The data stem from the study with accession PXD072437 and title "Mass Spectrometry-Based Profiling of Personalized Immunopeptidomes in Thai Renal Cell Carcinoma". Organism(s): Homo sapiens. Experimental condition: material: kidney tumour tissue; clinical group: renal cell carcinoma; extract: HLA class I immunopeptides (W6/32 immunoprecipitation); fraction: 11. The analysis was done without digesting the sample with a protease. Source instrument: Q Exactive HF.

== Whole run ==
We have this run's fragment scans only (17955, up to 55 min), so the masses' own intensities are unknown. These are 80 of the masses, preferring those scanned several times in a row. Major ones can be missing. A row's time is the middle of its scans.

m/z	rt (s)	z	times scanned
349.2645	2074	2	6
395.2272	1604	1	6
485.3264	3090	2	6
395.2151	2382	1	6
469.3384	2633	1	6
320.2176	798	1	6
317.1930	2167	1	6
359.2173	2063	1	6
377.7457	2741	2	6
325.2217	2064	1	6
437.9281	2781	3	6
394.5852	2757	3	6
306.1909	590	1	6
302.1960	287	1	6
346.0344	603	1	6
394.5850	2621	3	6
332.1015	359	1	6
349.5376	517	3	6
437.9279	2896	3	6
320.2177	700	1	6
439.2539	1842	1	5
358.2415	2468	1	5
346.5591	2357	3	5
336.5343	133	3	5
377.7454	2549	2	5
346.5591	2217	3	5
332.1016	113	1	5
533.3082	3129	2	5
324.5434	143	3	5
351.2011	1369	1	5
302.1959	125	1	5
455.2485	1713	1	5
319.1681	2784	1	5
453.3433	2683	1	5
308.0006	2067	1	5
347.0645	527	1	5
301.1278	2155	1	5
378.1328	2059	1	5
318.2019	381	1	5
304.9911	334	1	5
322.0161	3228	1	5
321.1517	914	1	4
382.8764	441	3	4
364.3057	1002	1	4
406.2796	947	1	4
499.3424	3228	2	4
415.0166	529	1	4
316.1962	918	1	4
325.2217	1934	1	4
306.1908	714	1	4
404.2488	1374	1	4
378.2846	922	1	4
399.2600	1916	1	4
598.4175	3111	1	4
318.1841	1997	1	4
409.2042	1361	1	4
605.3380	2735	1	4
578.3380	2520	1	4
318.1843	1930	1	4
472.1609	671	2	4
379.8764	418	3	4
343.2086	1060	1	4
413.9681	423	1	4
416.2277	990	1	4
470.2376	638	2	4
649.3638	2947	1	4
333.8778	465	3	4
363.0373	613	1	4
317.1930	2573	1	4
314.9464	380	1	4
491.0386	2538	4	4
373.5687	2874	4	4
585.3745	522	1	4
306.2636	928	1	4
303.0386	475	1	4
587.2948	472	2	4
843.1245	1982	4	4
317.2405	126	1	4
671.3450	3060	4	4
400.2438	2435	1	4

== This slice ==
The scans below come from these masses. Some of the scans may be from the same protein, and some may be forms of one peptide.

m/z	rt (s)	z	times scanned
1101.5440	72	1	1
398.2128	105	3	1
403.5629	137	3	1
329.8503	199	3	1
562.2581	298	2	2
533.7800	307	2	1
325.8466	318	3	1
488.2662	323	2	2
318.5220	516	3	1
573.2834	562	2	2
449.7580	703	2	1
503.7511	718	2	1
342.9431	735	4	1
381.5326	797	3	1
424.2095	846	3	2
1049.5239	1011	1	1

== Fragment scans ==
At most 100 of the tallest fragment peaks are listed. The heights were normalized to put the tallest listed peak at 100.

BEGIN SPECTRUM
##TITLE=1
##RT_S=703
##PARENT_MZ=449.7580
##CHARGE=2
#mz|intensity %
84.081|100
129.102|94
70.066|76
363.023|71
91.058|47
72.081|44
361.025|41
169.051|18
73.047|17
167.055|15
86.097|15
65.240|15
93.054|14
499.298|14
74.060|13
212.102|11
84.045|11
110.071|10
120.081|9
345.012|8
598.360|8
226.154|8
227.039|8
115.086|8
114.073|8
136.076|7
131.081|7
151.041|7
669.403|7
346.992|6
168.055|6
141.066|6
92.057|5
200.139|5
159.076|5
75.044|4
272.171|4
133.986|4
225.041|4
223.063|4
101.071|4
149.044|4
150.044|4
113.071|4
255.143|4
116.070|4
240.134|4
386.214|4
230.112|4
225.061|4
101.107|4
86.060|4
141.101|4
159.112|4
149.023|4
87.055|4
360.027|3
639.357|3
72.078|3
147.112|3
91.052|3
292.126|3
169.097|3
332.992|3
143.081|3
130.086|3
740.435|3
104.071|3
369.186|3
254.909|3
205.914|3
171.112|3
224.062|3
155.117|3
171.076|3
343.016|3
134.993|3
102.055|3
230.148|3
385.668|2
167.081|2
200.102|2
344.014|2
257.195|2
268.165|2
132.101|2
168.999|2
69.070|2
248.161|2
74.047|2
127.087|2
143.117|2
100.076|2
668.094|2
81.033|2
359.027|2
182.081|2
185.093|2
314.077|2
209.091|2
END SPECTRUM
ID: GTAAVLNPR
How sure: high
Alternative assignments: none found
Peak annotations:
272.171,y2+
386.214,y3+
499.298,y4+
598.360,y5+
669.403,y6+
740.435,y7+
159.076,b2+
230.112,b3+
255.143,y2-NH3+
369.186,y3-NH3+
141.066,b2-H2O+
212.102,b3-H2O+
131.081,a2+
70.066,immonium P
72.081,immonium V
74.060,immonium T
86.097,immonium L/I
87.055,immonium N

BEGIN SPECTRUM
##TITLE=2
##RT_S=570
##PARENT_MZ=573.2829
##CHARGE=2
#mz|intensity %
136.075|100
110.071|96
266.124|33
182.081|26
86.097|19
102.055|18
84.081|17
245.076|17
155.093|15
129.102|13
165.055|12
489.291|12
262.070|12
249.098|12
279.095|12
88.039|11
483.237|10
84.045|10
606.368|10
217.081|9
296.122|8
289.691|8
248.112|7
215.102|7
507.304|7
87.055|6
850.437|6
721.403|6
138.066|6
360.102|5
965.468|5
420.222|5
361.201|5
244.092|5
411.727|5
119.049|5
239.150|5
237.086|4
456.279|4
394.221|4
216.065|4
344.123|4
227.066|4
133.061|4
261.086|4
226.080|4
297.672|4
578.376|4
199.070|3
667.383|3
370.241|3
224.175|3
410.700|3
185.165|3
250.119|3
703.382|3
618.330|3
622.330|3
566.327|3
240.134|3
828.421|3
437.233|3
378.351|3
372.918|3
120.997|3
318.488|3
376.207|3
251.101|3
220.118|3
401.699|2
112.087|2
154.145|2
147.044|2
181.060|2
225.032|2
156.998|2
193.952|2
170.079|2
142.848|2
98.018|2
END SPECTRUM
ID: HQKLVDENY
How sure: very high
Alternative assignments: none found
Peak annotations:
182.081,y1+
296.122,y2+
266.124,b2+
394.221,b3+
507.304,b4+
606.368,b5+
721.403,b6+
361.201,b6++
850.437,b7+
279.095,y2-NH3+
248.112,b2-H2O+
249.098,b2-NH3+
376.207,b3-H2O+
489.291,b4-H2O+
703.382,b6-H2O+
578.376,a5+
215.102,int. VD
217.081,int. DE-CO
226.080,int. EN-H2O
227.066,int. DE-H2O
244.092,int. EN
245.076,int. DE
370.241,int. QKL
456.279,int. KLVD
84.045,immonium E-H2O
84.081,immonium K-NH3
86.097,immonium L/I
87.055,immonium N
88.039,immonium D
102.055,immonium E
110.071,immonium H
136.075,immonium Y

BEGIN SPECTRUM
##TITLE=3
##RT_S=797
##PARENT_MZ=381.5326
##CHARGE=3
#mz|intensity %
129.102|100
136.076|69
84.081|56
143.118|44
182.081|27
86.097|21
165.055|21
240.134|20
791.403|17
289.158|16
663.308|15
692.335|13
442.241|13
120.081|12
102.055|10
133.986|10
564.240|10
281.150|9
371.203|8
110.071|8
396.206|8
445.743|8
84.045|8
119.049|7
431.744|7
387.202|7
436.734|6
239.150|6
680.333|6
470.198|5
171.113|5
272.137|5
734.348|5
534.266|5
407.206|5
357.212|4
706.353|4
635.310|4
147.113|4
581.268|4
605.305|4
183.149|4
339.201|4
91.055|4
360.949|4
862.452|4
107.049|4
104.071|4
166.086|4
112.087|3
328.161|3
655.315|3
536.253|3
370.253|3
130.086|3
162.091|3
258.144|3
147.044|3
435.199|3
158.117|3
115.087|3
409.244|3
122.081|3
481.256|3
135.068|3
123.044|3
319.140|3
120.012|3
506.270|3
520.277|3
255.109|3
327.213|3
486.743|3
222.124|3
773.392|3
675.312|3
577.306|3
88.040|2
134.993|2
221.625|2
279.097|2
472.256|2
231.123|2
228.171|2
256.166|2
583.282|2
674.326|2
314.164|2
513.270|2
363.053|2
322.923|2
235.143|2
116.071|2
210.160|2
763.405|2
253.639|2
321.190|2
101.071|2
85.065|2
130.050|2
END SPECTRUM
ID: AVRDYEKVY
How sure: very high
Alternative assignments: none found
Peak annotations:
182.081,y1+
281.150,y2+
409.244,y3+
486.743,y7++
171.113,b2+
327.213,b3+
442.241,b4+
221.625,b4++
605.305,b5+
734.348,b6+
481.256,b8++
520.277,y4-H2O+
472.256,b8-H2O++
143.118,a2+
577.306,a5+
706.353,a6+
339.201,int. EKV-H2O
357.212,int. EKV
371.203,int. VRD
435.199,int. RDY
534.266,int. VRDY
564.240,int. RDYE
84.045,immonium E-H2O
84.081,immonium K-NH3
88.040,immonium D
102.055,immonium E
112.087,immonium R-NH3
136.076,immonium Y

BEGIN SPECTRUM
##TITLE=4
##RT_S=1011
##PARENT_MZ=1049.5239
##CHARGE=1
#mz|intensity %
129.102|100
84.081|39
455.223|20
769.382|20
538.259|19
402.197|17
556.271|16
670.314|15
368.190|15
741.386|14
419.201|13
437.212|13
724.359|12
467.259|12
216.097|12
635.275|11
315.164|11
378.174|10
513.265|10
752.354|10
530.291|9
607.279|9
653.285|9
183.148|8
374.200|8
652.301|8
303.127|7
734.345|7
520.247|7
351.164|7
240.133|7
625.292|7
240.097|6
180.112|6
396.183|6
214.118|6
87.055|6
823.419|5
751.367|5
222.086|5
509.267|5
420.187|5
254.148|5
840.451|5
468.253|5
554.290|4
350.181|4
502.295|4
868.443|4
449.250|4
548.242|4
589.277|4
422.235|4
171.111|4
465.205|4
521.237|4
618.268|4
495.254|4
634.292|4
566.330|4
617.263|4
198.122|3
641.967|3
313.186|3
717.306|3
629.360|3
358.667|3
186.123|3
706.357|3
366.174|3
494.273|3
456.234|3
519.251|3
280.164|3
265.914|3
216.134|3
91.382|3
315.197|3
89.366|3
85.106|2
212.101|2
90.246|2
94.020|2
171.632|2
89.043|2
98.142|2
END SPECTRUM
ID: [Gln->pyro-Glu]-QQKSTNVVY
How sure: very high
Alternative assignments: none found
Peak annotations:
240.097,b2+
368.190,b3+
455.223,b4+
556.271,b5+
670.314,b6+
769.382,b7+
868.443,b8+
437.212,b4-H2O+
538.259,b5-H2O+
652.301,b6-H2O+
653.285,b6-NH3+
751.367,b7-H2O+
752.354,b7-NH3+
212.101,a2+
741.386,a7+
840.451,a8+
303.127,int. STN
313.186,int. NVV
315.164,int. TNV
402.197,int. STNV
84.081,immonium K-NH3
87.055,immonium N

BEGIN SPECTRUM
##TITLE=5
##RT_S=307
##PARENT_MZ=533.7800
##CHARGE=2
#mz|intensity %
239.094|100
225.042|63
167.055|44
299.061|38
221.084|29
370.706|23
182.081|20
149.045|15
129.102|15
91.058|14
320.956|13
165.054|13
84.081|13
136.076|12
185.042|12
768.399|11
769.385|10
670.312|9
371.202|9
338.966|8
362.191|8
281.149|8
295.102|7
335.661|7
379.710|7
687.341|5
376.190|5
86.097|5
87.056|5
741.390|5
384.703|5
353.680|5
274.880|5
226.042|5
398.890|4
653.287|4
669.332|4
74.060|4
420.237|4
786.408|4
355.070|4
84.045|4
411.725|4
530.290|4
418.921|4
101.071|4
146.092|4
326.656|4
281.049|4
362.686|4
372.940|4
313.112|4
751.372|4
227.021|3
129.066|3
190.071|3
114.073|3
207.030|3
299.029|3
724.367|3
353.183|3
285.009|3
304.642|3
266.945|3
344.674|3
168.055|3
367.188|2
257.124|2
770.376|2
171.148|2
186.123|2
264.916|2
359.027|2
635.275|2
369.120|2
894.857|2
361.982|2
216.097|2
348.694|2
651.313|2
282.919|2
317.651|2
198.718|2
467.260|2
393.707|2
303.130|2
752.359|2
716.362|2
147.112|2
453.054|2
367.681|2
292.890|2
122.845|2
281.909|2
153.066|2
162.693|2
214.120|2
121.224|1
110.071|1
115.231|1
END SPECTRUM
Relative to scan 4, this peptide measures about 17.03 Da heavier. Shifted by that mass: that scan's b2+ to 257.124, b6+ to 687.341, b7+ to 786.408.
ID: QQKSTNVVY
How sure: high
Alternative assignments: none found
Peak annotations:
182.081,y1+
281.149,y2+
257.124,b2+
687.341,b6+
786.408,b7+
393.707,b7++
669.332,b6-H2O+
670.312,b6-NH3+
335.661,b6-NH3++
768.399,b7-H2O+
769.385,b7-NH3+
384.703,b7-H2O++
101.071,a1+
74.060,immonium T
84.045,immonium Q-NH3
84.081,immonium K-NH3
87.056,immonium N
136.076,immonium Y

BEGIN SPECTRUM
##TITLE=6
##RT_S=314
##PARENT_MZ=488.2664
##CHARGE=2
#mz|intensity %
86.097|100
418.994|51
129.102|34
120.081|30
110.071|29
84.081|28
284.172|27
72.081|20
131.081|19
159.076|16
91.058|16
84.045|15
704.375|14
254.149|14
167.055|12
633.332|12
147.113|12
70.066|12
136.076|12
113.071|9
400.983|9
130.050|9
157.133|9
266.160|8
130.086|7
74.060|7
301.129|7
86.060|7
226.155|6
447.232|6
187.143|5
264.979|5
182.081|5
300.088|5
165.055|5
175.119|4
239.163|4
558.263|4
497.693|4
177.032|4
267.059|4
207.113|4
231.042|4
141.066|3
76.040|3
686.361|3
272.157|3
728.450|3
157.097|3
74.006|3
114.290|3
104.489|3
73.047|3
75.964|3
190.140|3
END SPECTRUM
ID: GTLASVYHK
How sure: very high
Alternative assignments: none found
Peak annotations:
147.113,y1+
284.172,y2+
447.232,y3+
633.332,y5+
704.375,y6+
159.076,b2+
272.157,b3+
129.102,y1-H2O+
130.086,y1-NH3+
266.160,y2-H2O+
686.361,y6-H2O+
141.066,b2-H2O+
254.149,b3-H2O+
131.081,a2+
301.129,int. YH
72.081,immonium V
74.060,immonium T
84.081,immonium K-NH3
86.097,immonium L/I
110.071,immonium H
136.076,immonium Y

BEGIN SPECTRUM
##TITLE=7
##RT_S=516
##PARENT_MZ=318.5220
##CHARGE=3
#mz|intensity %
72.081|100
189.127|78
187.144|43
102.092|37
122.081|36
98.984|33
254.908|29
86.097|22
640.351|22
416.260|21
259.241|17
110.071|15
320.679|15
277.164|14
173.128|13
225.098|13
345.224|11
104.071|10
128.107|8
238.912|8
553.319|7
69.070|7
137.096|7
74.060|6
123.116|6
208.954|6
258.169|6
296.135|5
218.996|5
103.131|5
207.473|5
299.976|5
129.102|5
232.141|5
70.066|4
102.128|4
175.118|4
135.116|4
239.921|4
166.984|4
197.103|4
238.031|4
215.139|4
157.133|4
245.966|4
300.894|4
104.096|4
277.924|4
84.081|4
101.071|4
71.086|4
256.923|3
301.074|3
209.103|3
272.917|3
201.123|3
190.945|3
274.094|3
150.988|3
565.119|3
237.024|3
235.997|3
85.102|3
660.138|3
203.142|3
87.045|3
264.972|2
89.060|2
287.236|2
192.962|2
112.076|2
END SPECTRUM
ID: VTISHAIGR
How sure: very high
Alternative assignments: none found
Peak annotations:
175.118,y1+
232.141,y2+
345.224,y3+
416.260,y4+
553.319,y5+
277.164,y5++
640.351,y6+
320.679,y6++
201.123,b2+
173.128,a2+
296.135,int. SHA
72.081,immonium V
74.060,immonium T
86.097,immonium L/I
110.071,immonium H

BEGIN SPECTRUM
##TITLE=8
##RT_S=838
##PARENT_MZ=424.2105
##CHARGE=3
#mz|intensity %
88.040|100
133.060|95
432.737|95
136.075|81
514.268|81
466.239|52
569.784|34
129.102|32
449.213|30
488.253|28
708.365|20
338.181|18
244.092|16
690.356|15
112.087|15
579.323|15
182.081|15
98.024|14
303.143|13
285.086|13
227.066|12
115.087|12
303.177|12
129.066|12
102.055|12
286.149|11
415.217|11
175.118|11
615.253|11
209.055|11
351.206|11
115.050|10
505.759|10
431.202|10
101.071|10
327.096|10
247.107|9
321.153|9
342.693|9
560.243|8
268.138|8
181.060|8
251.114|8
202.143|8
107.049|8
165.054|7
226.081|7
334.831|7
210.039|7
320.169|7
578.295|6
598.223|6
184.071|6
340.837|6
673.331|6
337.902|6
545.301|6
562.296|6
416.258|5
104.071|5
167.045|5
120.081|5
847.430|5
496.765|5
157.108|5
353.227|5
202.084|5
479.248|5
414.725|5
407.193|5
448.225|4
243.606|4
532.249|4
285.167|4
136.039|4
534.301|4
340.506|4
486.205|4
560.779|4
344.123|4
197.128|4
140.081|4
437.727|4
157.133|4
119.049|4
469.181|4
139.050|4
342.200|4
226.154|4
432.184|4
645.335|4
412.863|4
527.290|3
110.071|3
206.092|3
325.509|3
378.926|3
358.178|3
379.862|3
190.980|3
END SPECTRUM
ID: DQYRELQRY
How sure: very high
Alternative assignments: none found
Peak annotations:
182.081,y1+
338.181,y2+
466.239,y3+
579.323,y4+
708.365,y5+
432.737,y6++
514.268,y7++
578.295,y8++
244.092,b2+
320.169,y2-H2O+
321.153,y2-NH3+
448.225,y3-H2O+
449.213,y3-NH3+
562.296,y4-NH3+
690.356,y5-H2O+
505.759,y7-NH3++
569.784,y8-NH3++
226.081,b2-H2O+
227.066,b2-NH3+
88.040,a1+
268.138,int. RE-H2O
285.167,int. QR
286.149,int. RE
527.290,int. RELQ
101.071,immonium Q
102.055,immonium E
112.087,immonium R-NH3
136.075,immonium Y

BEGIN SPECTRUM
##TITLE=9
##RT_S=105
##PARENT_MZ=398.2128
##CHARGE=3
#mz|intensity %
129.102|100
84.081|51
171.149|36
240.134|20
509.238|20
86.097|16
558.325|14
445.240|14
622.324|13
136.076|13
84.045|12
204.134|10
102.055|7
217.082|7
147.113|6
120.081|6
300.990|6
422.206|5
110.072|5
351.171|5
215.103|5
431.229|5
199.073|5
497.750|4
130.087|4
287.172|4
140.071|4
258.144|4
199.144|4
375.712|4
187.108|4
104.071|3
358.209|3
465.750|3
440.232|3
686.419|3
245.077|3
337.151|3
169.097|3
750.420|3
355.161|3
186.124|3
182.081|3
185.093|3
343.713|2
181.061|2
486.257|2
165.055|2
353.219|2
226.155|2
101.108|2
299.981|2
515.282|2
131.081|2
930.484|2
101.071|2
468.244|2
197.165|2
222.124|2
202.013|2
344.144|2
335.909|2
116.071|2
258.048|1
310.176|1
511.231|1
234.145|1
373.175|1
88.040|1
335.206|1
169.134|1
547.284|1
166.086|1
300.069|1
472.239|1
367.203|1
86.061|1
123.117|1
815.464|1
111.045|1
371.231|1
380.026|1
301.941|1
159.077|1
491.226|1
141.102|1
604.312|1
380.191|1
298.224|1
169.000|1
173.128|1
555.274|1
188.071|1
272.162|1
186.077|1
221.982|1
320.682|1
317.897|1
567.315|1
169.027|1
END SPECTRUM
ID: VVDEKISAM[Oxidation]GK
How sure: very high
Alternative assignments: none found
Peak annotations:
147.113,y1+
204.134,y2+
351.171,y3+
422.206,y4+
509.238,y5+
622.324,y6+
750.420,y7+
375.712,y7++
440.232,y8++
497.750,y9++
547.284,y10++
199.144,b2+
129.102,y1-H2O+
130.087,y1-NH3+
186.124,y2-H2O+
187.108,y2-NH3+
287.172,y3-CH4SO+
358.209,y4-CH4SO+
445.240,y5-CH4SO+
491.226,y5-H2O+
558.325,y6-CH4SO+
604.312,y6-H2O+
686.419,y7-CH4SO+
343.713,y7-CH4SO++
367.203,y7-NH3++
815.464,y8-CH4SO+
431.229,y8-H2O++
930.484,y9-CH4SO+
465.750,y9-CH4SO++
515.282,y10-CH4SO++
171.149,a2+
272.162,int. ISA
344.144,int. VDE
353.219,int. EKI-H2O
355.161,int. DEK-H2O
371.231,int. EKI
373.175,int. DEK
472.239,int. VDEK
486.257,int. DEKI
84.045,immonium E-H2O
84.081,immonium K-NH3
86.097,immonium L/I
88.040,immonium D
101.108,immonium K
102.055,immonium E

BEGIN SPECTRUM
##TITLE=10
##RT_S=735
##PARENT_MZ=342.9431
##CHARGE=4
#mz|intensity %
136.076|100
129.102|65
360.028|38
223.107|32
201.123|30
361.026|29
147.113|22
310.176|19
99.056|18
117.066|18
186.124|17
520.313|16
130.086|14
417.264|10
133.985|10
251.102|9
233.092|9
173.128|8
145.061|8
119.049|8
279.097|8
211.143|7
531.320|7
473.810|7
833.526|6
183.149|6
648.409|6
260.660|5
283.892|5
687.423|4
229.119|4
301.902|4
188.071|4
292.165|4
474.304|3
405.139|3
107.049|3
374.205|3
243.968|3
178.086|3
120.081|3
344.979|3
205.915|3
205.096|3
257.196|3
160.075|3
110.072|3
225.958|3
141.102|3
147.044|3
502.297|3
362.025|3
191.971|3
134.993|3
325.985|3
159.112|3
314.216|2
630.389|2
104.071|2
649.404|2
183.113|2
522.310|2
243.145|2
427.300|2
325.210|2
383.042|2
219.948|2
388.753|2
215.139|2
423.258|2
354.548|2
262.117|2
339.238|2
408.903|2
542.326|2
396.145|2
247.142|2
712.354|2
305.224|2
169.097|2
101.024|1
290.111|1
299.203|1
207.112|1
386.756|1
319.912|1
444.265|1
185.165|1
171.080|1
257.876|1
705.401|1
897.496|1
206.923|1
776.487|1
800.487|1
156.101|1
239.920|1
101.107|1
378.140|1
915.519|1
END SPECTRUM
ID: GSYDLGKKPIYK
How sure: very high
Alternative assignments: none found
Peak annotations:
147.113,y1+
310.176,y2+
423.258,y3+
520.313,y4+
260.660,y4++
648.409,y5+
388.753,y6++
833.526,y7+
417.264,y7++
473.810,y8++
531.320,y9++
354.548,y9+++
408.903,y10+++
145.061,b2+
129.102,y1-H2O+
130.086,y1-NH3+
292.165,y2-H2O+
522.310,y9-H2O++
290.111,b3-H2O+
405.139,b4-H2O+
117.066,a2+
314.216,int. GKK
339.238,int. KPI
374.205,int. PIY
427.300,int. LGKK
101.107,immonium K
136.076,immonium Y

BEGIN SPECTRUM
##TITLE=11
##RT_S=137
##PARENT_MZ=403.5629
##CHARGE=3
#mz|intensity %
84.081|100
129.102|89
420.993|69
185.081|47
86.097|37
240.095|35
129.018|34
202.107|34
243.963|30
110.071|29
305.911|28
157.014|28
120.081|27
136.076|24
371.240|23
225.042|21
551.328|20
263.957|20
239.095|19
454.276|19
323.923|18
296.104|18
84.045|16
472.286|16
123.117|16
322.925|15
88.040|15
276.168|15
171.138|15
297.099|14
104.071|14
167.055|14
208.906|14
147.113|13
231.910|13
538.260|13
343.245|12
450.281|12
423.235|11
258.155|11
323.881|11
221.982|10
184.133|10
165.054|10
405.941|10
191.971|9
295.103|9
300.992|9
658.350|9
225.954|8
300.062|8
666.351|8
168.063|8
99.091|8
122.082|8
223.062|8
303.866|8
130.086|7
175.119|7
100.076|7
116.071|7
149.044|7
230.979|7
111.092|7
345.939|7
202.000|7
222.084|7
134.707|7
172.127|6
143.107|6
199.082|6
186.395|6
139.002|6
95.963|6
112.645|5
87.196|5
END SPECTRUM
ID: RTITADTFRK
How sure: very high
Alternative assignments: none found
Peak annotations:
147.113,y1+
450.281,y3+
551.328,y4+
276.168,y4++
666.351,y5+
258.155,b2+
371.240,b3+
472.286,b4+
658.350,b6+
129.102,y1-H2O+
130.086,y1-NH3+
454.276,b4-H2O+
343.245,a3+
84.081,immonium K-NH3
86.097,immonium L/I
88.040,immonium D
120.081,immonium F

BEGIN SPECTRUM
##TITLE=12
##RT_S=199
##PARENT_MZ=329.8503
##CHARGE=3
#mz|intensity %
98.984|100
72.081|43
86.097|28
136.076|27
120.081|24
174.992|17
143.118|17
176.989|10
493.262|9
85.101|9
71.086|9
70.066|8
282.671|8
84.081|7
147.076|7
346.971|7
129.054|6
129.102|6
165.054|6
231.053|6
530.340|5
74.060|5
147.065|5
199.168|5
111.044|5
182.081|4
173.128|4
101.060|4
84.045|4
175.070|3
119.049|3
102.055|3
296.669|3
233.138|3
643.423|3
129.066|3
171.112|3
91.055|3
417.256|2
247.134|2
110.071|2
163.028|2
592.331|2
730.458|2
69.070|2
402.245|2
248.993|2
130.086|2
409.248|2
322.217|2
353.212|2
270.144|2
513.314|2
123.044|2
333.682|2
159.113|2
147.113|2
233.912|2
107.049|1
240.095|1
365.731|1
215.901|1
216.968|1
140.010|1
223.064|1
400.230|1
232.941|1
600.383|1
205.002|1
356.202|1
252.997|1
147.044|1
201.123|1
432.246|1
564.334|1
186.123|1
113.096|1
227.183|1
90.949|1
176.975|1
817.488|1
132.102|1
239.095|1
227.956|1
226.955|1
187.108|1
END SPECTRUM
ID: AQRHVLTY
How sure: high
Alternative assignments: none found
Peak annotations:
182.081,y1+
356.202,b3+
493.262,b4+
247.134,b4++
592.331,b5+
296.669,b5++
353.212,b6++
564.334,a5+
72.081,immonium V
74.060,immonium T
84.045,immonium Q-NH3
86.097,immonium L/I
110.071,immonium H
136.076,immonium Y

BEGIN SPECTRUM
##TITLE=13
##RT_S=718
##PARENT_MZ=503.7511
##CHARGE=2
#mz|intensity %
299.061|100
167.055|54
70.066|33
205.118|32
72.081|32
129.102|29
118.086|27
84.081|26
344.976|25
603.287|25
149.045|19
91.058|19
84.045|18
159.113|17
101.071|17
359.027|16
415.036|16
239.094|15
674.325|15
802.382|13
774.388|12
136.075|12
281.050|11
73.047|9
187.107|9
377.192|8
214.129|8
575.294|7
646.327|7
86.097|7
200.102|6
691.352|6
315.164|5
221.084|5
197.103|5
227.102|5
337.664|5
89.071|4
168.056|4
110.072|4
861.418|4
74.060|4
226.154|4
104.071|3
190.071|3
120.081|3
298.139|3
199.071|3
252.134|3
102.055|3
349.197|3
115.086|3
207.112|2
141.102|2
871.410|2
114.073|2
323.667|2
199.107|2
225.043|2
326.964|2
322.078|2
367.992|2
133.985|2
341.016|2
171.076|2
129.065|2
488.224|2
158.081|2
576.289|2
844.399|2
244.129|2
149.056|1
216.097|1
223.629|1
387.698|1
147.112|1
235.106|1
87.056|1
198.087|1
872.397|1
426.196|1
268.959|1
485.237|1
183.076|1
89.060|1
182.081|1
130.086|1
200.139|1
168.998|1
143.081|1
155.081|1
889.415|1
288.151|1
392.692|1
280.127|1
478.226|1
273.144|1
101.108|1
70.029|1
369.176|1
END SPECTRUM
ID: GRYPEAQSV
How sure: high
Alternative assignments: none found
Peak annotations:
118.086,y1+
205.118,y2+
214.129,b2+
377.192,b3+
603.287,b5+
674.325,b6+
337.664,b6++
802.382,b7+
889.415,b8+
187.107,y2-H2O+
315.164,y3-H2O+
197.103,b2-NH3+
392.692,b7-H2O++
871.410,b8-H2O+
349.197,a3+
575.294,a5+
646.327,a6+
774.388,a7+
861.418,a8+
280.127,int. PEA-H2O
298.139,int. PEA
426.196,int. PEAQ
70.066,immonium P
72.081,immonium V
84.045,immonium E-H2O
101.071,immonium Q
102.055,immonium E
136.075,immonium Y

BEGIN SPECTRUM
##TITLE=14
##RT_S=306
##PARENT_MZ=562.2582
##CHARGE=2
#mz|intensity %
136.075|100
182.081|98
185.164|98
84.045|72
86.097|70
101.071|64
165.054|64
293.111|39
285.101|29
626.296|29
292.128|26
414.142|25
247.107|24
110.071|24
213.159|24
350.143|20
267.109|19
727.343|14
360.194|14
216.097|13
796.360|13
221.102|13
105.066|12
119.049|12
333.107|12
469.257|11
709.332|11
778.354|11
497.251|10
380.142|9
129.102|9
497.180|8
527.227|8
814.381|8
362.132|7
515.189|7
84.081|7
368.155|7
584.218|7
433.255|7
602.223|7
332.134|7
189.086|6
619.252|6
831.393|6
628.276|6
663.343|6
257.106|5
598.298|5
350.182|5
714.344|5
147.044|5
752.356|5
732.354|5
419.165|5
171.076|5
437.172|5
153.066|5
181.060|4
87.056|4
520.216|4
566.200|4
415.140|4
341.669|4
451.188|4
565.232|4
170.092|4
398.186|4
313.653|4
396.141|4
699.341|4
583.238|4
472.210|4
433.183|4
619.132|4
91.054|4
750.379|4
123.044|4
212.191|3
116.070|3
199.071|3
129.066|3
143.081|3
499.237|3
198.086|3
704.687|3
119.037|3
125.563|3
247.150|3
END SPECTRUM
ID: VIM[Oxidation]HETSQY
How sure: very high
Alternative assignments: none found
Peak annotations:
182.081,y1+
213.159,b2+
360.194,b3+
497.251,b4+
626.296,b5+
313.653,b5++
727.343,b6+
814.381,b7+
292.128,y2-H2O+
293.111,y2-NH3+
380.142,y3-NH3+
433.255,b4-CH4SO+
663.343,b6-CH4SO+
709.332,b6-H2O+
750.379,b7-CH4SO+
796.360,b7-H2O+
185.164,a2+
469.257,a4+
598.298,a5+
171.076,int. TS-H2O
189.086,int. TS
198.086,int. SQ-H2O
216.097,int. SQ
257.106,int. M[Oxidation]H-CO
267.109,int. HE
285.101,int. M[Oxidation]H
350.143,int. HET-H2O
368.155,int. HET
398.186,int. IM[Oxidation]H
414.142,int. M[Oxidation]HE
515.189,int. M[Oxidation]HET
527.227,int. IM[Oxidation]HE
84.045,immonium E-H2O
86.097,immonium L/I
101.071,immonium Q
110.071,immonium H
136.075,immonium Y

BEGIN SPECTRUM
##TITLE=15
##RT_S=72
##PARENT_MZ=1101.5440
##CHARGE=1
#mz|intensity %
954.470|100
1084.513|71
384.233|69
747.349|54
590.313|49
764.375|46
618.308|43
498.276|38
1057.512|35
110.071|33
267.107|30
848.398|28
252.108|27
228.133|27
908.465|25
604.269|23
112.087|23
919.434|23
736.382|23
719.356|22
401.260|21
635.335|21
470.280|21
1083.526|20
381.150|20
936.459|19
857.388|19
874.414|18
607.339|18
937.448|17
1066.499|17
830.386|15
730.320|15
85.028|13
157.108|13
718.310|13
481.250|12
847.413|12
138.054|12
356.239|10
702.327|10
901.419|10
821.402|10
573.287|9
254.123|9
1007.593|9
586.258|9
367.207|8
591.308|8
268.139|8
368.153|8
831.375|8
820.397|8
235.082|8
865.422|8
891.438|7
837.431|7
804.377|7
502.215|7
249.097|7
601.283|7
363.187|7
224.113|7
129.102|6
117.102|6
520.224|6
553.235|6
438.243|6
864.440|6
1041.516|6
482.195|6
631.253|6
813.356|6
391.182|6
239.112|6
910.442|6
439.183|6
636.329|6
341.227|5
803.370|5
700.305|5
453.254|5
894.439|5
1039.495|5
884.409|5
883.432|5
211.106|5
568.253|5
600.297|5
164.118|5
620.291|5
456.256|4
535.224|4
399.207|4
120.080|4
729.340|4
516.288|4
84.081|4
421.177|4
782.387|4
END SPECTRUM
ID: VQRNHETAF
How sure: very high
Alternative assignments: none found
Peak annotations:
604.269,y5+
718.310,y6+
874.414,y7+
228.133,b2+
384.233,b3+
498.276,b4+
635.335,b5+
764.375,b6+
865.422,b7+
936.459,b8+
586.258,y5-H2O+
700.305,y6-H2O+
857.388,y7-NH3+
481.250,b4-NH3+
618.308,b5-NH3+
747.349,b6-NH3+
847.413,b7-H2O+
848.398,b7-NH3+
919.434,b8-NH3+
356.239,a3+
470.280,a4+
607.339,a5+
736.382,a6+
837.431,a7+
908.465,a8+
1083.526,prec-H2O+
1084.513,prec-NH3+
224.113,int. NH-CO
239.112,int. HE-CO
249.097,int. HE-H2O
252.108,int. NH
267.107,int. HE
368.153,int. HET
381.150,int. NHE
399.207,int. QRN
482.195,int. NHET
110.071,immonium H
112.087,immonium R-NH3
120.080,immonium F

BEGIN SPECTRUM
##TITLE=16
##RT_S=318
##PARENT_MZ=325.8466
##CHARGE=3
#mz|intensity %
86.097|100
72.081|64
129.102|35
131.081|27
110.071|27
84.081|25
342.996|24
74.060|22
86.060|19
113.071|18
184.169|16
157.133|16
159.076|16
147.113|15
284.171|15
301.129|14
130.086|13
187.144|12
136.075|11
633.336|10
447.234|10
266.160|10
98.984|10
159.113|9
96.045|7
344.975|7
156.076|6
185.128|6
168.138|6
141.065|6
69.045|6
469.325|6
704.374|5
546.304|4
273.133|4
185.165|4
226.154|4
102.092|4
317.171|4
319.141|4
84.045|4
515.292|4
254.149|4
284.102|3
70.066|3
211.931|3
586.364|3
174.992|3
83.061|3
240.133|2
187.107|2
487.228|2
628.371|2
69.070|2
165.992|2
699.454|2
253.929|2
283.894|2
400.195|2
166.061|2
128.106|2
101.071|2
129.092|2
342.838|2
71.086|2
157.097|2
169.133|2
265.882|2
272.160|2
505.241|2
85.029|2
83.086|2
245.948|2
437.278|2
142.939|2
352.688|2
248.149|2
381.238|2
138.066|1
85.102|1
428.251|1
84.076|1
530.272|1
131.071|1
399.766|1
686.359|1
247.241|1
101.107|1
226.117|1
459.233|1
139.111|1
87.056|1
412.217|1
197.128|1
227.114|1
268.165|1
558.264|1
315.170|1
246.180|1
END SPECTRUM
The same neutral mass as scan 6, in a different charge state and at about the same time. Shared peaks include that scan's b2+, b3+, y1+, y2+, y3+, y5+ and y6+.
ID: GTLASVYHK
How sure: very high
Alternative assignments: none found
Peak annotations:
147.113,y1+
74.060,y1++
284.171,y2+
447.234,y3+
546.304,y4+
633.336,y5+
317.171,y5++
704.374,y6+
352.688,y6++
159.076,b2+
272.160,b3+
129.102,y1-H2O+
130.086,y1-NH3+
266.160,y2-H2O+
686.359,y6-H2O+
141.065,b2-H2O+
254.149,b3-H2O+
412.217,b5-H2O+
131.081,a2+
157.133,int. LA-CO
159.113,int. SV-CO
185.128,int. LA
187.107,int. SV
273.133,int. YH-CO
301.129,int. YH
400.195,int. VYH
487.228,int. SVYH
72.081,immonium V
84.081,immonium K-NH3
86.097,immonium L/I
101.107,immonium K
110.071,immonium H
136.075,immonium Y

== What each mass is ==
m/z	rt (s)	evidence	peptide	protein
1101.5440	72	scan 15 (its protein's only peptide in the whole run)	VQRNHETAF	MCL1 (rests on one peptide)
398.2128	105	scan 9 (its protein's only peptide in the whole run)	VVDEKISAM[Oxidation]GK	TRAPPC2L (rests on one peptide)
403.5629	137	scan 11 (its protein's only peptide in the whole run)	RTITADTFRK	EPO (rests on one peptide)
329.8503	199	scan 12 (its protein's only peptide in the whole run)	AQRHVLTY	CSTPP1 (rests on one peptide)
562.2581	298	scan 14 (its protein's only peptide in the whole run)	VIM[Oxidation]HETSQY	EPS8L2 (rests on one peptide)
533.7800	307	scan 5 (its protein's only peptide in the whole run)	QQKSTNVVY	PAPSS2 (rests on one peptide)
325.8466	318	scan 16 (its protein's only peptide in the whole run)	GTLASVYHK	AP1B1 (rests on one peptide)
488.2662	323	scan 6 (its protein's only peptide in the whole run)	GTLASVYHK	AP1B1 (rests on one peptide)
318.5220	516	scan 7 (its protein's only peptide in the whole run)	VTISHAIGR	RPUSD1 (rests on one peptide)
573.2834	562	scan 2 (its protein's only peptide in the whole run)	HQKLVDENY	MNS1 (rests on one peptide)
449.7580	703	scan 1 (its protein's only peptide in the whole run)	GTAAVLNPR	C2CD5 (rests on one peptide)
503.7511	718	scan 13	GRYPEAQSV	DNAJC7
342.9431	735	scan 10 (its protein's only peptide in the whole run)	GSYDLGKKPIYK	SDC4 (rests on one peptide)
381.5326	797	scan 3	AVRDYEKVY	DNAJC7
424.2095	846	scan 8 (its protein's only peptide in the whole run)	DQYRELQRY	NANS (rests on one peptide)
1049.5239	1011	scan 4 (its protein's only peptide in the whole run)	[Gln->pyro-Glu]-QQKSTNVVY	PAPSS2 (rests on one peptide)

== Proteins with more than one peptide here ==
- Scans 3 and 13: 2 peptides of DnaJ homolog subfamily C member 7 (DNAJC7, Q99615). These scans cover residues 190-198 and 347-355 of its 494 residues.